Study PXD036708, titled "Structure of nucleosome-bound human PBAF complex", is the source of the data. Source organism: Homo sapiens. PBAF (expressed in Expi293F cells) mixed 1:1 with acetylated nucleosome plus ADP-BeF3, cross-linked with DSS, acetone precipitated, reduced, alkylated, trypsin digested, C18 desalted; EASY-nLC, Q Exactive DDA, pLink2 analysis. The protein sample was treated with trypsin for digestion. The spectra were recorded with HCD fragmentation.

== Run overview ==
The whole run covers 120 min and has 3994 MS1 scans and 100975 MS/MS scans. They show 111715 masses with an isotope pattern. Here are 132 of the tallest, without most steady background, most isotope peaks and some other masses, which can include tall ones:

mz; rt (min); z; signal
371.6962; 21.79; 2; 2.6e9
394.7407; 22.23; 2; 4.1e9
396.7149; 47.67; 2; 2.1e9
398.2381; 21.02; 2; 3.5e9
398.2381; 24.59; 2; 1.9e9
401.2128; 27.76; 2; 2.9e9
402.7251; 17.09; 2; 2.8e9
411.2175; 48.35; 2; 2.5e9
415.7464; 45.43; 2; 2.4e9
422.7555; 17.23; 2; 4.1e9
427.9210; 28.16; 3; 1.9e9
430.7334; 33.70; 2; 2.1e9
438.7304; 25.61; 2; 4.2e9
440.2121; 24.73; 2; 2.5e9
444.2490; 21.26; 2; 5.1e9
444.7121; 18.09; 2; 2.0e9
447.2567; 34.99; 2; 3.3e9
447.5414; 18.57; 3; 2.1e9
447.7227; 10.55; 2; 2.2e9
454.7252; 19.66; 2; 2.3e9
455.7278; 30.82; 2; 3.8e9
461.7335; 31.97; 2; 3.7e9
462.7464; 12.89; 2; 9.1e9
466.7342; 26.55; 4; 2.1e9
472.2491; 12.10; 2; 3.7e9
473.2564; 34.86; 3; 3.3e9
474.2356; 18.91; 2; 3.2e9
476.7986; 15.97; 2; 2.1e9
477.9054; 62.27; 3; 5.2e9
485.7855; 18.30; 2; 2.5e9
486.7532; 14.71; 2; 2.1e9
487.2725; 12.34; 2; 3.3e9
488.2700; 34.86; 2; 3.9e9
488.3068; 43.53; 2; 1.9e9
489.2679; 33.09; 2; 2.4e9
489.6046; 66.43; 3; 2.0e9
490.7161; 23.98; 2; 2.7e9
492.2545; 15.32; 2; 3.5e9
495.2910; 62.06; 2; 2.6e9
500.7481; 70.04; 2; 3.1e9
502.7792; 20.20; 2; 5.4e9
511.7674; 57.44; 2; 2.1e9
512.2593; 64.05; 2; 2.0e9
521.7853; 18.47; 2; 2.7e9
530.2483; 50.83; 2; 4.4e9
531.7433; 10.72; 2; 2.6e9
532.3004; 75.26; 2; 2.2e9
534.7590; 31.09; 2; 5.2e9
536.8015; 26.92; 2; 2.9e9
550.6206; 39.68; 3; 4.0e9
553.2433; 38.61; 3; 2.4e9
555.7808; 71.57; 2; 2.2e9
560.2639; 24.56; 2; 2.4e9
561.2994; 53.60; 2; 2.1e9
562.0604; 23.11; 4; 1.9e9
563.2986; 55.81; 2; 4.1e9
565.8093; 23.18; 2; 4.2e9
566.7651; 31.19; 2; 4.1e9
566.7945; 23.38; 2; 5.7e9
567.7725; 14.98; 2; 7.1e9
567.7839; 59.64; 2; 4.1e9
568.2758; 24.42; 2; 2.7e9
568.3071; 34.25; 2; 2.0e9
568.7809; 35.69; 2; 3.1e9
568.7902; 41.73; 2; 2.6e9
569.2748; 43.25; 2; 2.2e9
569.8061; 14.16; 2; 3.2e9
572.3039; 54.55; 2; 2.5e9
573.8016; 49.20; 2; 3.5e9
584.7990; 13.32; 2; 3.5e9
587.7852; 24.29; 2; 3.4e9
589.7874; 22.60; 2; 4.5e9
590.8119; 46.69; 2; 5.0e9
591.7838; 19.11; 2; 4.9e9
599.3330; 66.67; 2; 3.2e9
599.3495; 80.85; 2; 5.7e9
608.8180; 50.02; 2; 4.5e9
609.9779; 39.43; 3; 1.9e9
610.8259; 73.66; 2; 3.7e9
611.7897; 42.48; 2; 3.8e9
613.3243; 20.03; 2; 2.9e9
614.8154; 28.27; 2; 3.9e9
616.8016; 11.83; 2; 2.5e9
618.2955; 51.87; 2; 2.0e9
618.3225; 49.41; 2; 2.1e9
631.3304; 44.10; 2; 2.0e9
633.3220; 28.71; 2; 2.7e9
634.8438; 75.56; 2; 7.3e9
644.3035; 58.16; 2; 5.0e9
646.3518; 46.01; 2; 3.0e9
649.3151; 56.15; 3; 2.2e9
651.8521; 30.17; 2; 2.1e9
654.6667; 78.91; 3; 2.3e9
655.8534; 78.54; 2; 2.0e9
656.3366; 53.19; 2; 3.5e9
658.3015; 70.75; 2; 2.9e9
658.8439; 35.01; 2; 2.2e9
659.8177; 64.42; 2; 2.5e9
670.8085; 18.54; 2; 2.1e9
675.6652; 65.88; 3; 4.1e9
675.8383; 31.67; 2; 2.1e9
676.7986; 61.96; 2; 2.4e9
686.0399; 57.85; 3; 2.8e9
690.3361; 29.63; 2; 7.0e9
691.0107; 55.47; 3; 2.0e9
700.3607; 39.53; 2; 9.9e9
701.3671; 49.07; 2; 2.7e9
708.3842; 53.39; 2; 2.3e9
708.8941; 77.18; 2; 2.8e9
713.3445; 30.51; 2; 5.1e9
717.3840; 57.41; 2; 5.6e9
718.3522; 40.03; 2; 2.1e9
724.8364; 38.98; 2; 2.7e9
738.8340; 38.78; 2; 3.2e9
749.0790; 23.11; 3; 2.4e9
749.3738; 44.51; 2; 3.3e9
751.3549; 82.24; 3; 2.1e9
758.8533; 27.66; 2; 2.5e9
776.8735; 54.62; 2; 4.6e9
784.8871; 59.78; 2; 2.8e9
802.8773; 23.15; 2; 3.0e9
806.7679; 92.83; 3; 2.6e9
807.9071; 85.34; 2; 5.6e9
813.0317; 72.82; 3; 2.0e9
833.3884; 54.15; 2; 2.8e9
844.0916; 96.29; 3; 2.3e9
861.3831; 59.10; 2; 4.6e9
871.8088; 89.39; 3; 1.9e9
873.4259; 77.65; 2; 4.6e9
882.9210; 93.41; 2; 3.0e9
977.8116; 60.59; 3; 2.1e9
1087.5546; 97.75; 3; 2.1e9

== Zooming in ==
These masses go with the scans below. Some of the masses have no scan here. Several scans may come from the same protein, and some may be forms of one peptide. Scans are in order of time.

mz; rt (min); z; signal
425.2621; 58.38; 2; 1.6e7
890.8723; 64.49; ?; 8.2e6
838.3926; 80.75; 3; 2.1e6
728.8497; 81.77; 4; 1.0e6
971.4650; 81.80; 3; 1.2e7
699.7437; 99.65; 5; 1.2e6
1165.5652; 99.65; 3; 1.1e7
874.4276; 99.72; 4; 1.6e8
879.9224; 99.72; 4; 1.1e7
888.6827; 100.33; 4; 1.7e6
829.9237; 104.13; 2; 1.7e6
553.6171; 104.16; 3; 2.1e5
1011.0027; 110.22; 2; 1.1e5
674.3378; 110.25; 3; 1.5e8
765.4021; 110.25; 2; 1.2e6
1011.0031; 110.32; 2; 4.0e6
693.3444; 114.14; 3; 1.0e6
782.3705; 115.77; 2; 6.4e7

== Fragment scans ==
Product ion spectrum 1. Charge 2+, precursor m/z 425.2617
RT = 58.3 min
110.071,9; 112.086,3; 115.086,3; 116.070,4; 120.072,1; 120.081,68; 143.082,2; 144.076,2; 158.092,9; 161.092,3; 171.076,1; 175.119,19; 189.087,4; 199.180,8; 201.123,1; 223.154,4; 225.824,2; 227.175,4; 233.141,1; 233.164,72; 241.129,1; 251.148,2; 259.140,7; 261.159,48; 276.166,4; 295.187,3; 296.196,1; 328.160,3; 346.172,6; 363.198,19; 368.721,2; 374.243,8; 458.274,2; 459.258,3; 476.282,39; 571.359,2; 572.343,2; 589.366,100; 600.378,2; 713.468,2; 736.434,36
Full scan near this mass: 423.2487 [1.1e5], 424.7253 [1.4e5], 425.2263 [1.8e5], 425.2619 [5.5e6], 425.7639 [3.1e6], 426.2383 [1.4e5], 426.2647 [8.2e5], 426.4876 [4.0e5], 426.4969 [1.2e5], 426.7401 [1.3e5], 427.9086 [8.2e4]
Ions assigned: y1 = 175.12, y2 = 276.17, y3 = 363.20, y4 = 476.28, y5 = 589.37, y5++ = 295.19, y6 = 736.43, y6++ = 368.72, b2 = 261.16, b3 = 374.24, y1-NH3 = 158.09, y2-NH3 = 259.14, y3-NH3 = 346.17, y4-H2O = 458.27, y4-NH3 = 459.26, y5-H2O = 571.36, y5-NH3 = 572.34, a2 = 233.16, int(ST-CO) = 161.09, int(ST-H2O) = 171.08, int(ST) = 189.09, int(LL-CO) = 199.18, int(LS) = 201.12, int(LL) = 227.18, imm R-NH3 = 112.09, imm F = 120.08
Candidate peptides:
1. IFLLSTR | 0.99

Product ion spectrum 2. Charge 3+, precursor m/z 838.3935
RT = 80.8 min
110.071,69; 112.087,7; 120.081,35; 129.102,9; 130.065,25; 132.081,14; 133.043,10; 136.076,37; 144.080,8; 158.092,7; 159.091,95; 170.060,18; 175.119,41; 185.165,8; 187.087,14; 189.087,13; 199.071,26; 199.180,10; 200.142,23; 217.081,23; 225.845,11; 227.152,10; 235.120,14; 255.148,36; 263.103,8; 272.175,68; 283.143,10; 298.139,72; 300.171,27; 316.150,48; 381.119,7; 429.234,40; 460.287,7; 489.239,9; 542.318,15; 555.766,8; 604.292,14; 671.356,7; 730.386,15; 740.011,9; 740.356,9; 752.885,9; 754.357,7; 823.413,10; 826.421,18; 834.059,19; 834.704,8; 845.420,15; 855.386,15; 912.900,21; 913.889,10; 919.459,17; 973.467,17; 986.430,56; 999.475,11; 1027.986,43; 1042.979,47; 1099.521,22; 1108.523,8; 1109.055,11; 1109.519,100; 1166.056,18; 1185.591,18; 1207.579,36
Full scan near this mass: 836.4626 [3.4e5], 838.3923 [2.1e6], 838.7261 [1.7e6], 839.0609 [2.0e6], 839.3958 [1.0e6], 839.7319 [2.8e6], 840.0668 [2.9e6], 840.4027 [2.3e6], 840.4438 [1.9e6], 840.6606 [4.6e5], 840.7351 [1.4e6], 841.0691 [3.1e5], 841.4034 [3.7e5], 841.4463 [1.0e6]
Ions assigned: y1 = 175.12, y4 = 489.24, y6 = 730.39, y7 = 845.42, y8 = 973.47, y9++ = 555.77, y10 = 1207.58, y10++ = 604.29, y12++ = 754.36, y14++ = 855.39, y15++ = 912.90, y16++ = 986.43, y17++ = 1042.98, y18++ = 1099.52, b2 = 217.08, b3 = 316.15, b4 = 429.23, b5 = 542.32, y1-NH3 = 158.09, b2-H2O = 199.07, b3-H2O = 298.14, a2 = 189.09, int(PH) = 235.12, int(FD) = 263.10, imm H = 110.07, imm R-NH3 = 112.09, imm F = 120.08, imm W = 159.09
Candidate peptides:
1. DTVIIFDSDWNPHQDLQAQDR | 0.99

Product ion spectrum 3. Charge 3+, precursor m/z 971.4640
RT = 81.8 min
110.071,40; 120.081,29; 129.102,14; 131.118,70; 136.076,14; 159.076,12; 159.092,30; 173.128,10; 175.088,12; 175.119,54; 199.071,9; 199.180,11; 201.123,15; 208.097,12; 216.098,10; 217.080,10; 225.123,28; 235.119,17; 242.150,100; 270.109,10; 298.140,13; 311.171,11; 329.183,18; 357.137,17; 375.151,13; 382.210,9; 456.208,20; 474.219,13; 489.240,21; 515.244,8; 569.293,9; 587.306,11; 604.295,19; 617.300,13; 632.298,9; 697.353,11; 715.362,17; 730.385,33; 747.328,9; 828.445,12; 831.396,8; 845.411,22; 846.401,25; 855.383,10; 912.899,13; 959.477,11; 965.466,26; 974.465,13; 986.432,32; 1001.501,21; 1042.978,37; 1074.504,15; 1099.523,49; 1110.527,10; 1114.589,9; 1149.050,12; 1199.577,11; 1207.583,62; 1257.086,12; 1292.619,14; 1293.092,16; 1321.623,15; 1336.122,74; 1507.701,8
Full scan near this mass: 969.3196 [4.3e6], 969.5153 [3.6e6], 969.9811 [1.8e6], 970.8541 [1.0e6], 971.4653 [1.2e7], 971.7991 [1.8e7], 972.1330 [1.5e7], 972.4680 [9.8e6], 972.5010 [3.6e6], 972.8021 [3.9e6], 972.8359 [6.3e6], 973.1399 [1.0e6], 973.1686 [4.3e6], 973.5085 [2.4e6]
Against scan 2, this peptide measures about 399.21 Da heavier. The peaks in common include that scan's y7, y10, y10++, y14++, y15++, y16++, y17++ and y18++. Shifted by that mass: scan 2's b3 to 715.36 (b7 here), b4 to 828.45 (b8 here).
Ions assigned: y1 = 175.12, y4 = 489.24, y5 = 617.30, y6 = 730.39, y7 = 845.41, y9 = 1110.53, y10 = 1207.58, y10++ = 604.30, y11 = 1321.62, y12 = 1507.70, y14++ = 855.38, y15++ = 912.90, y16++ = 986.43, y17++ = 1042.98, y18++ = 1099.52, y19++ = 1149.05, y20++ = 1199.58, y21++ = 1257.09, y23++ = 1336.12, b2 = 242.15, b3 = 329.18, b5 = 515.24, b7 = 715.36, b8 = 828.45, b2-NH3 = 225.12, b3-H2O = 311.17, b4-H2O = 382.21, b7-H2O = 697.35, prec-H2O+++ = 965.47, int(SA) = 159.08, int(TV-CO) = 173.13, int(DT-H2O) = 199.07, int(TV) = 201.12, int(QS) = 216.10, int(DT) = 217.08, int(PH) = 235.12, int(SADT) = 375.15, imm H = 110.07, imm F = 120.08, imm W = 159.09
Candidate peptides:
1. LQSADTVIIFDSDWNPHQDLQAQDR | 0.99

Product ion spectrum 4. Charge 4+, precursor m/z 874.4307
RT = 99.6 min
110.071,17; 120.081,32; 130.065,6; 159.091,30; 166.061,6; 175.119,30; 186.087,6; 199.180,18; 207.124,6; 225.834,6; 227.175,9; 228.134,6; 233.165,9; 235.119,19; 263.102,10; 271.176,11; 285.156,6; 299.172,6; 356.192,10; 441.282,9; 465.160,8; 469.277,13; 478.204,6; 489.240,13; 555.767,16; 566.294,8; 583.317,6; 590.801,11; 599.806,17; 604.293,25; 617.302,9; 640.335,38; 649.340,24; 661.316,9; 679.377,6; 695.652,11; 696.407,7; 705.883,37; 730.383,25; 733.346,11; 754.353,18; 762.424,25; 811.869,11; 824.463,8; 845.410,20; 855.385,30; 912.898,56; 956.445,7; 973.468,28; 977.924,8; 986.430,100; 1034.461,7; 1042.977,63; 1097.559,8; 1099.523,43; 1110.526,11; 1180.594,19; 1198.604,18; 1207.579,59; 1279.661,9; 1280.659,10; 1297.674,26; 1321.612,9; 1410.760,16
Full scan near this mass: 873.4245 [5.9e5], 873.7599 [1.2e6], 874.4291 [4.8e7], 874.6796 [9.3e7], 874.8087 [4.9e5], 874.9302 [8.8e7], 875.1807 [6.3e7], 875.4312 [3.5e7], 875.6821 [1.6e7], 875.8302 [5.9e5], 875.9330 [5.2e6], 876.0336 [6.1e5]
Compared with scan 3, this peptide measures about 582.32 Da heavier. Recurring here: scan 3's y10, y10++, y11, y14++, y15++, y16++, y17++ and y18++. Moved by the same mass: scan 3's b2 to 824.46 (b9 here), b5 to 1097.56 (b12 here), b7 to 1297.67 (b14 here), b8 to 1410.76 (b15 here).
Ions assigned: y1 = 175.12, y4 = 489.24, y5 = 617.30, y6 = 730.38, y7 = 845.41, y8 = 973.47, y9 = 1110.53, y9++ = 555.77, y10 = 1207.58, y10++ = 604.29, y11 = 1321.61, y11++ = 661.32, y12++ = 754.35, y13++ = 811.87, y14++ = 855.39, y15++ = 912.90, y16++ = 986.43, y17++ = 1042.98, y17+++ = 695.65, y18++ = 1099.52, y18+++ = 733.35, b3 = 186.09, b4 = 299.17, b5 = 356.19, b6 = 469.28, b7 = 583.32, b8 = 696.41, b9 = 824.46, b12 = 1097.56, b13 = 1198.60, b14 = 1297.67, b15 = 1410.76, y8-NH3 = 956.45, y16-NH3++ = 977.92, y17-NH3++ = 1034.46, b7-NH3 = 566.29, b8-NH3 = 679.38, b13-H2O = 1180.59, b14-H2O = 1279.66, a4 = 271.18, a6 = 441.28, int(II-CO) = 199.18, int(PH-CO) = 207.12, int(II) = 227.18, int(LN) = 228.13, int(PH) = 235.12, int(FD) = 263.10, int(GLN) = 285.16, int(FDSD) = 465.16, int(PHQD) = 478.20, imm H = 110.07, imm F = 120.08, imm W = 159.09, b14-H2O iso1 = 1280.66
Candidate peptides:
1. AGGLGLNLQSADTVIIFDSDWNPHQDLQAQDR | 0.99

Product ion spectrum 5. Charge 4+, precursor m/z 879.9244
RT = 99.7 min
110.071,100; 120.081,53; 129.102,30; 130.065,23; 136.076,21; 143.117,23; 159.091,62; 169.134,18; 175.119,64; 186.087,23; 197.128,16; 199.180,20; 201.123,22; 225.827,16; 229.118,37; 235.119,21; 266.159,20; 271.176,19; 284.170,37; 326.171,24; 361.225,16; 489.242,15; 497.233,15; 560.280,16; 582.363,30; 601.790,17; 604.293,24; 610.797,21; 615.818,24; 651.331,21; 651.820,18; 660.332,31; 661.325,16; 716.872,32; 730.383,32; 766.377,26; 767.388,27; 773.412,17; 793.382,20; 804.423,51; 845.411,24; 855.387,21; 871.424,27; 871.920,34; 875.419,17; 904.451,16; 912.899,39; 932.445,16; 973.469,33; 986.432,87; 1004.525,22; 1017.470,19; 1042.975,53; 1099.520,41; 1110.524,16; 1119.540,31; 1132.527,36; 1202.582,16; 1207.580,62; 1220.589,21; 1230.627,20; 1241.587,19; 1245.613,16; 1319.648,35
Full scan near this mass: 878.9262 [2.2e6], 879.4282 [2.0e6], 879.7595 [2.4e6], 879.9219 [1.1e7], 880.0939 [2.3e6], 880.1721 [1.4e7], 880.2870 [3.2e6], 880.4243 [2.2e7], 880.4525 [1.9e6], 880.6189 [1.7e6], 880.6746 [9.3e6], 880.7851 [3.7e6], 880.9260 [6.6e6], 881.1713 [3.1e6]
Against scan 4, this peptide measures about 21.97 Da heavier. Shared peaks include scan 4's y9, y10, y10++, y14++, y15++, y16++, y17++ and y18++. Moved by the same mass: scan 4's b12 to 1119.54, b13 to 1220.59, b14 to 1319.65.
Ions assigned: y1 = 175.12, y4 = 489.24, y6 = 730.38, y7 = 845.41, y8 = 973.47, y9 = 1110.52, y10 = 1207.58, y10++ = 604.29, y14++ = 855.39, y15++ = 912.90, y16++ = 986.43, y17++ = 1042.98, y18++ = 1099.52, y19+++ = 766.38, b3 = 186.09, b12 = 1119.54, b13 = 1220.59, b14 = 1319.65, b13-H2O = 1202.58, prec-H2O++++ = 875.42, int(TV) = 201.12, int(DL) = 229.12, int(PH) = 235.12, imm H = 110.07, imm F = 120.08, imm W = 159.09
Candidate peptides:
1. AGGLGLNLQSADTVIIFDSDWNPHQDLQAQDR with a sodium ion in place of a proton (+21.982 Da) (unlocalised) | 0.90

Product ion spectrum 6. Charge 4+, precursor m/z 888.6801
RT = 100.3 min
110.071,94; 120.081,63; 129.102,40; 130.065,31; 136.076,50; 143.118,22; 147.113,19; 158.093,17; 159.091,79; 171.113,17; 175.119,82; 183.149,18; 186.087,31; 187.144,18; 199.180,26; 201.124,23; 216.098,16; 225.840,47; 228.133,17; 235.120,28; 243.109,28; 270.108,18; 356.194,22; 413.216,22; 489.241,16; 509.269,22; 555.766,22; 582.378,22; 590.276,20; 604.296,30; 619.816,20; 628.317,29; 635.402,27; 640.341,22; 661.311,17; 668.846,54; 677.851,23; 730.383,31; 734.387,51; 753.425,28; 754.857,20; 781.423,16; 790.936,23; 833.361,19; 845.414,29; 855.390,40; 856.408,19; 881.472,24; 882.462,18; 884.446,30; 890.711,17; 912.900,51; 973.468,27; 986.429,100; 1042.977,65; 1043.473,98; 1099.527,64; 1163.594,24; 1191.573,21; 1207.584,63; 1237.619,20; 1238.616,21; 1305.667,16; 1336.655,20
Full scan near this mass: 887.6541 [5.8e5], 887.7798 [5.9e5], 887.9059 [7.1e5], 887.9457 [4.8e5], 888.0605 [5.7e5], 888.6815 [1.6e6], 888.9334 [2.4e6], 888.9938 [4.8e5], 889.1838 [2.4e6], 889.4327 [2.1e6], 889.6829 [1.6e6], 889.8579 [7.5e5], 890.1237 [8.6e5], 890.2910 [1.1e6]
Relative to scan 4, this peptide measures about 57.00 Da heavier. Recurring here: scan 4's y10, y10++, y11++, y14++, y15++, y16++, y17++ and y18++. Moved by the same mass: scan 4's b9 to 881.47.
Ions assigned: y1 = 175.12, y4 = 489.24, y6 = 730.38, y7 = 845.41, y8 = 973.47, y9++ = 555.77, y10 = 1207.58, y10++ = 604.30, y11++ = 661.31, y14++ = 855.39, y15++ = 912.90, y16++ = 986.43, y17++ = 1042.98, y18++ = 1099.53, b2 = 186.09, b3 = 243.11, b4 = 356.19, b5 = 413.22, b7 = 640.34, b8 = 753.43, b9 = 881.47, b13-H2O = 1237.62, b13-NH3 = 1238.62, a2 = 158.09, int(GL-CO) = 143.12, int(GL) = 171.11, int(TV) = 201.12, int(QS) = 216.10, int(LN) = 228.13, int(PH) = 235.12, imm H = 110.07, imm F = 120.08, imm W = 159.09, y17++ iso1 = 1043.47
Candidate peptides:
1. [Carbamidomethyl]-AGGLGLNLQSADTVIIFDSDWNPHQDLQAQDR | 0.55

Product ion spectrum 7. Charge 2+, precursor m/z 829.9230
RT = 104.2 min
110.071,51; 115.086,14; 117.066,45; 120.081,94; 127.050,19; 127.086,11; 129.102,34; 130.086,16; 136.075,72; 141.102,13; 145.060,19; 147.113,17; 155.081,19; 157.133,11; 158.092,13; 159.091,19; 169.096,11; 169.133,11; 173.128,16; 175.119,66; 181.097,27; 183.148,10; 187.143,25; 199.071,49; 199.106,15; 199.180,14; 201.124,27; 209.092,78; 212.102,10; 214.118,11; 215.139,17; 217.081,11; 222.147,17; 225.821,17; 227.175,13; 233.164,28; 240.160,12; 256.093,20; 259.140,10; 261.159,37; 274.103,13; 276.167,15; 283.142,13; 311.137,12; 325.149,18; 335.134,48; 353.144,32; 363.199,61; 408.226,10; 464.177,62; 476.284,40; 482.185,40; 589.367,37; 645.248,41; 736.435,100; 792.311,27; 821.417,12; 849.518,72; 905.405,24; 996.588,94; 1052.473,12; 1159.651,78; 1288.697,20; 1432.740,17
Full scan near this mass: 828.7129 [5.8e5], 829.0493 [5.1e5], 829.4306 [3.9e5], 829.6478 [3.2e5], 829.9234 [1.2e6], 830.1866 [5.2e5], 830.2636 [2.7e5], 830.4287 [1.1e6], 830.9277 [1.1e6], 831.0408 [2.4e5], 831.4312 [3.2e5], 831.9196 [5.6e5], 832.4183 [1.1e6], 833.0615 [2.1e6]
Against scan 1, the neutral mass is about 809.32 Da heavier. Recurring here: that scan's y1, y2, y3, y4, y5 and y6.
Ions assigned: y1 = 175.12, y2 = 276.17, y3 = 363.20, y4 = 476.28, y5 = 589.37, y6 = 736.44, y7 = 849.52, y8 = 996.59, y9 = 1159.65, y10 = 1288.70, y12 = 1432.74, y1-NH3 = 158.09, y2-NH3 = 259.14, b2-H2O = 209.09, b4-H2O = 353.14, b5-H2O = 482.19, b6-H2O = 645.25, b8-H2O = 905.41, b9-H2O = 1052.47, a2 = 199.11, prec-NH3++ = 821.42, int(GS-CO) = 117.07, int(GS-H2O) = 127.05, int(PG-CO) = 127.09, int(GS) = 145.06, int(PG) = 155.08, int(LS-CO) = 173.13, int(SE-H2O) = 199.07, int(LL-CO) = 199.18, int(LS) = 201.12, int(SE) = 217.08, int(LL) = 227.18, int(FI-CO) = 233.16, int(GSE-H2O) = 256.09, int(FI) = 261.16, int(GSE) = 274.10, int(YF-CO) = 283.14, int(YF) = 311.14, int(FIF) = 408.23, imm F = 120.08, imm Y = 136.08
Candidate peptides:
1. EPGSEYFIFLLSTR | 0.99

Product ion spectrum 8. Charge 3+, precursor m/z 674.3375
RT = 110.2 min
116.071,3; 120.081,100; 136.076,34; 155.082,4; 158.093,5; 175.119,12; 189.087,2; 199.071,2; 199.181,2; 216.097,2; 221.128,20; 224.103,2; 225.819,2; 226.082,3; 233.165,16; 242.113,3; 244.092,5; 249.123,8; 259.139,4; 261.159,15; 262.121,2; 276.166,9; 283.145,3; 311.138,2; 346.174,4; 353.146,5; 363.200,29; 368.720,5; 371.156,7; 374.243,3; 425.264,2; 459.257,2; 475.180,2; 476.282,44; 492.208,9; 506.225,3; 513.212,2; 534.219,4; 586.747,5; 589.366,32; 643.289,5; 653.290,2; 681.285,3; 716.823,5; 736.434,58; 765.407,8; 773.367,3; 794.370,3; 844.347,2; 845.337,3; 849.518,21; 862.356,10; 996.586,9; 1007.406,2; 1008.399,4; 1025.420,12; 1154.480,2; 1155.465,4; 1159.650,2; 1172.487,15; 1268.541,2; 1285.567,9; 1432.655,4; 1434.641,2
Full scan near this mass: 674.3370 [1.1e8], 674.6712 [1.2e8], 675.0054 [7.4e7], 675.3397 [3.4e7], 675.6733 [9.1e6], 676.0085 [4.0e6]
Compared with scan 7, the neutral mass is about 362.16 Da heavier. Shared peaks include that scan's y2, y3, y4, y5, y6, y7, y8 and y9.
Ions assigned: y1 = 175.12, y2 = 276.17, y3 = 363.20, y4 = 476.28, y5 = 589.37, y6 = 736.43, y6++ = 368.72, y7 = 849.52, y7++ = 425.26, y8 = 996.59, y9 = 1159.65, y13++ = 765.41, b2 = 249.12, b4 = 492.21, b8 = 862.36, b9 = 1025.42, b10 = 1172.49, b11 = 1285.57, y1-NH3 = 158.09, y2-NH3 = 259.14, y3-NH3 = 346.17, y4-NH3 = 459.26, b4-NH3 = 475.18, b8-H2O = 844.35, b8-NH3 = 845.34, b9-H2O = 1007.41, b9-NH3 = 1008.40, b10-H2O = 1154.48, b10-NH3 = 1155.47, b11-NH3 = 1268.54, a2 = 221.13, int(PG) = 155.08, int(ST) = 189.09, int(NE-CO) = 216.10, int(PGS-H2O) = 224.10, int(NE-H2O) = 226.08, int(FI-CO) = 233.17, int(PGS) = 242.11, int(NE) = 244.09, int(FI) = 261.16, int(FN) = 262.12, int(YF-CO) = 283.15, int(YF) = 311.14, int(EPGS) = 371.16, int(IFL) = 374.24, int(PGSEY) = 534.22, int(PGSEYF) = 681.29, imm F = 120.08, imm Y = 136.08
Candidate peptides:
1. TFNEPGSEYFIFLLSTR | 0.99

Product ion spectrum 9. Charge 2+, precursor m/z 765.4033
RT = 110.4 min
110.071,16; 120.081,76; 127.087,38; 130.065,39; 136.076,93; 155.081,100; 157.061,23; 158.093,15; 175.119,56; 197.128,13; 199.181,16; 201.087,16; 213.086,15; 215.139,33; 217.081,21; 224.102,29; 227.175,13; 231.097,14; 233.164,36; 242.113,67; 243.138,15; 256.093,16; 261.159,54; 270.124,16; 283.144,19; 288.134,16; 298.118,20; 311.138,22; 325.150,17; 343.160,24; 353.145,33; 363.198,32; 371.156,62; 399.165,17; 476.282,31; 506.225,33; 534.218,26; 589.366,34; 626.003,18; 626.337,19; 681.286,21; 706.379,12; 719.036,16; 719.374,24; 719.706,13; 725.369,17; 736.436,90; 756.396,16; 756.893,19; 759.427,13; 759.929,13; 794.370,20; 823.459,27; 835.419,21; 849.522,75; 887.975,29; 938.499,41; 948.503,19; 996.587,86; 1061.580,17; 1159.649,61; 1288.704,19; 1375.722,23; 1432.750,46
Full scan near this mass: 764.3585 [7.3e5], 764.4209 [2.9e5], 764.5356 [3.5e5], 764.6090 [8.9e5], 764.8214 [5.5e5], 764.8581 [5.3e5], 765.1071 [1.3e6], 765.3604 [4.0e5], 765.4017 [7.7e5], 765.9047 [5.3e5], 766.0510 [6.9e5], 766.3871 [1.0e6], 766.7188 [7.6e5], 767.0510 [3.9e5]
Compared with scan 7, this peptide measures about 129.04 Da lighter. Recurring here: that scan's y4, y5, y6, y7, y8, y9, y10 and y12.
Ions assigned: y1 = 175.12, y3 = 363.20, y4 = 476.28, y5 = 589.37, y6 = 736.44, y7 = 849.52, y8 = 996.59, y9 = 1159.65, y10 = 1288.70, y11 = 1375.72, y12 = 1432.75, b2 = 155.08, b3 = 242.11, b4 = 371.16, b5 = 534.22, b6 = 681.29, b7 = 794.37, y1-NH3 = 158.09, b3-H2O = 224.10, b4-H2O = 353.15, a2 = 127.09, a4 = 343.16, a5 = 506.23, prec-H2O++ = 756.40, prec-NH3++ = 756.89, int(LL-CO) = 199.18, int(SE) = 217.08, int(LL) = 227.18, int(FI-CO) = 233.16, int(FI) = 261.16, int(YF-CO) = 283.14, int(YF) = 311.14, imm F = 120.08, imm Y = 136.08
Candidate peptides:
1. PGSEYFIFLLSTR | 0.99

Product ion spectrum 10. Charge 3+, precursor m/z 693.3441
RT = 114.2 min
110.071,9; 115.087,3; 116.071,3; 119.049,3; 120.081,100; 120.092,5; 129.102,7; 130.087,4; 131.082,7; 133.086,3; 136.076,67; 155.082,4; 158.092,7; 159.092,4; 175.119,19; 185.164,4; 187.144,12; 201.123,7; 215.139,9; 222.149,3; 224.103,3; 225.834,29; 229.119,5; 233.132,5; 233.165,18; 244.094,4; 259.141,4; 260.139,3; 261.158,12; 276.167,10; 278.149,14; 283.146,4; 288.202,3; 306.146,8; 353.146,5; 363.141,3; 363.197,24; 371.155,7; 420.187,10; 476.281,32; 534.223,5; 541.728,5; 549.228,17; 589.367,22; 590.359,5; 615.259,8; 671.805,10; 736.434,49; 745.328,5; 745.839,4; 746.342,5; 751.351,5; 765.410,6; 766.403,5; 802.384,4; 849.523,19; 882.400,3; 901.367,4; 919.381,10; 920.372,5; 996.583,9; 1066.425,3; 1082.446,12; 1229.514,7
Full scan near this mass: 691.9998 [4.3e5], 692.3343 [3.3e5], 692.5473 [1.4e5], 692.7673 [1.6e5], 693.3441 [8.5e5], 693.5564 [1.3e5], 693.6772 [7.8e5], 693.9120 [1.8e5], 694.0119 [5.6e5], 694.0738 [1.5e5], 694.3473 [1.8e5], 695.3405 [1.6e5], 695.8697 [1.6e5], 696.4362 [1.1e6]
Relative to scan 8, the neutral mass is about 57.02 Da heavier. The peaks in common include scan 8's y2, y3, y4, y5, y6, y7, y8 and y13++. Shifted by that mass: that scan's b2 to 306.15, b4 to 549.23, b8 to 919.38, b9 to 1082.45, b10 to 1229.51.
Ions assigned: y1 = 175.12, y2 = 276.17, y3 = 363.20, y4 = 476.28, y5 = 589.37, y6 = 736.43, y7 = 849.52, y8 = 996.58, y13++ = 765.41, b2 = 306.15, b3 = 420.19, b4 = 549.23, b8 = 919.38, b9 = 1082.45, b10 = 1229.51, y1-NH3 = 158.09, y2-NH3 = 259.14, b8-H2O = 901.37, a1 = 131.08, a2 = 278.15, int(PG) = 155.08, int(LS) = 201.12, int(FI-CO) = 233.17, int(NE) = 244.09, int(FI) = 261.16, int(EPGS) = 371.16, int(PGSEY) = 534.22, imm F = 120.08, imm Y = 136.08
Candidate peptides:
1. [Carbamidomethyl]-TFNEPGSEYFIFLLSTR | 0.60

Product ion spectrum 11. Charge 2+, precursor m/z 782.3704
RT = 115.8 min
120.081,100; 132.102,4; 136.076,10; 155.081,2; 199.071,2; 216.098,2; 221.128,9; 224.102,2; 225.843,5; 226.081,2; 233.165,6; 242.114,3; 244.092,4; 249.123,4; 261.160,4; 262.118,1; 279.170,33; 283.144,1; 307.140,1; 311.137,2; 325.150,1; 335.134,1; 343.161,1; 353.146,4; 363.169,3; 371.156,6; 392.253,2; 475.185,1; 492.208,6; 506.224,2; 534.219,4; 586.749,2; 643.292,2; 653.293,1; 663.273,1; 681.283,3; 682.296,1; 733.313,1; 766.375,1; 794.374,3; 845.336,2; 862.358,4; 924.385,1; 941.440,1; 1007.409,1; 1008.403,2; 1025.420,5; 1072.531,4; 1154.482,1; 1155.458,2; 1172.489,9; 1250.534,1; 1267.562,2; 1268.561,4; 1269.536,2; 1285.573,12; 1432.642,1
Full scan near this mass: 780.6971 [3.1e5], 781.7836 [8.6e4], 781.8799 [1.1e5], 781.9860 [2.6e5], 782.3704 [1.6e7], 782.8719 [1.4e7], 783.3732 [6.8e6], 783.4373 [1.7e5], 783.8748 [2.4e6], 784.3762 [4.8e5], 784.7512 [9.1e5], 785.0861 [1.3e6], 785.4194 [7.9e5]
Against scan 8, this peptide measures about 457.26 Da lighter. The peaks in common include scan 8's b2, b4, b8, b9, b10 and b11. Moved by the same mass: scan 8's y5 to 132.10 (y1 here), y6 to 279.17 (y2 here), y7 to 392.25 (y3 here).
Ions assigned: y1 = 132.10, y2 = 279.17, y3 = 392.25, y9 = 1072.53, b2 = 249.12, b3 = 363.17, b4 = 492.21, b7 = 733.31, b8 = 862.36, b9 = 1025.42, b10 = 1172.49, b11 = 1285.57, b12 = 1432.64, y2-H2O = 261.16, b4-NH3 = 475.19, b8-NH3 = 845.34, b9-H2O = 1007.41, b9-NH3 = 1008.40, b10-H2O = 1154.48, b10-NH3 = 1155.46, b11-H2O = 1267.56, a2 = 221.13, int(PG) = 155.08, int(NE-CO) = 216.10, int(PGS-H2O) = 224.10, int(NE-H2O) = 226.08, int(PGS) = 242.11, int(NE) = 244.09, int(FN) = 262.12, int(YF-CO) = 283.14, int(YF) = 311.14, int(EPGS) = 371.16, int(PGSEY) = 534.22, int(PGSEYF) = 681.28, imm F = 120.08, imm Y = 136.08
Candidate peptides:
1. TFNEPGSEYFIFL | 0.99

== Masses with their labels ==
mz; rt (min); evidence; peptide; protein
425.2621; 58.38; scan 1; IFLLSTR; SMARCA4 (or a close relative)
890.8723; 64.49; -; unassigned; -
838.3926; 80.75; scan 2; DTVIIFDSDWNPHQDLQAQDR; SMARCA4
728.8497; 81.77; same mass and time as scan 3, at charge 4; LQSADTVIIFDSDWNPHQDLQAQDR; SMARCA4
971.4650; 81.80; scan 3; LQSADTVIIFDSDWNPHQDLQAQDR; SMARCA4
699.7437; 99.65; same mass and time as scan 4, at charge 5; AGGLGLNLQSADTVIIFDSDWNPHQDLQAQDR; SMARCA4
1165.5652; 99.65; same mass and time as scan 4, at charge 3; AGGLGLNLQSADTVIIFDSDWNPHQDLQAQDR; SMARCA4
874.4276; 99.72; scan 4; AGGLGLNLQSADTVIIFDSDWNPHQDLQAQDR; SMARCA4
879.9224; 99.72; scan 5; AGGLGLNLQSADTVIIFDSDWNPHQDLQAQDR with a sodium ion in place of a proton (+21.982 Da) (unlocalised); SMARCA4
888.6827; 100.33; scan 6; [Carbamidomethyl]-AGGLGLNLQSADTVIIFDSDWNPHQDLQAQDR (uncertain); SMARCA4, if the peptide is right
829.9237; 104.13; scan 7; EPGSEYFIFLLSTR; SMARCA4
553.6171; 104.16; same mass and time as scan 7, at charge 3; EPGSEYFIFLLSTR; SMARCA4
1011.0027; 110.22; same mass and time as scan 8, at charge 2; TFNEPGSEYFIFLLSTR; SMARCA4
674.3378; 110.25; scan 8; TFNEPGSEYFIFLLSTR; SMARCA4
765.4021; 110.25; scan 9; PGSEYFIFLLSTR; SMARCA4
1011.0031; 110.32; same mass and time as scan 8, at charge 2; TFNEPGSEYFIFLLSTR; SMARCA4
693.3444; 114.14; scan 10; [Carbamidomethyl]-TFNEPGSEYFIFLLSTR (uncertain); SMARCA4, if the peptide is right
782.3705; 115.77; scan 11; TFNEPGSEYFIFL; SMARCA4

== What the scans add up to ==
- Scans 1, 2, 3, 4, 5, 7, 8, 9 and 11: 8 peptides of SWI/SNF-related matrix-associated actin-dependent regulator of chromatin subfamily A member 4 (SMARCA4, P51532). These scans cover residues 1141-1189 of its 1647 residues. 1 of the peptides could also come from a close relative. Scans 6 and 10 may belong here too.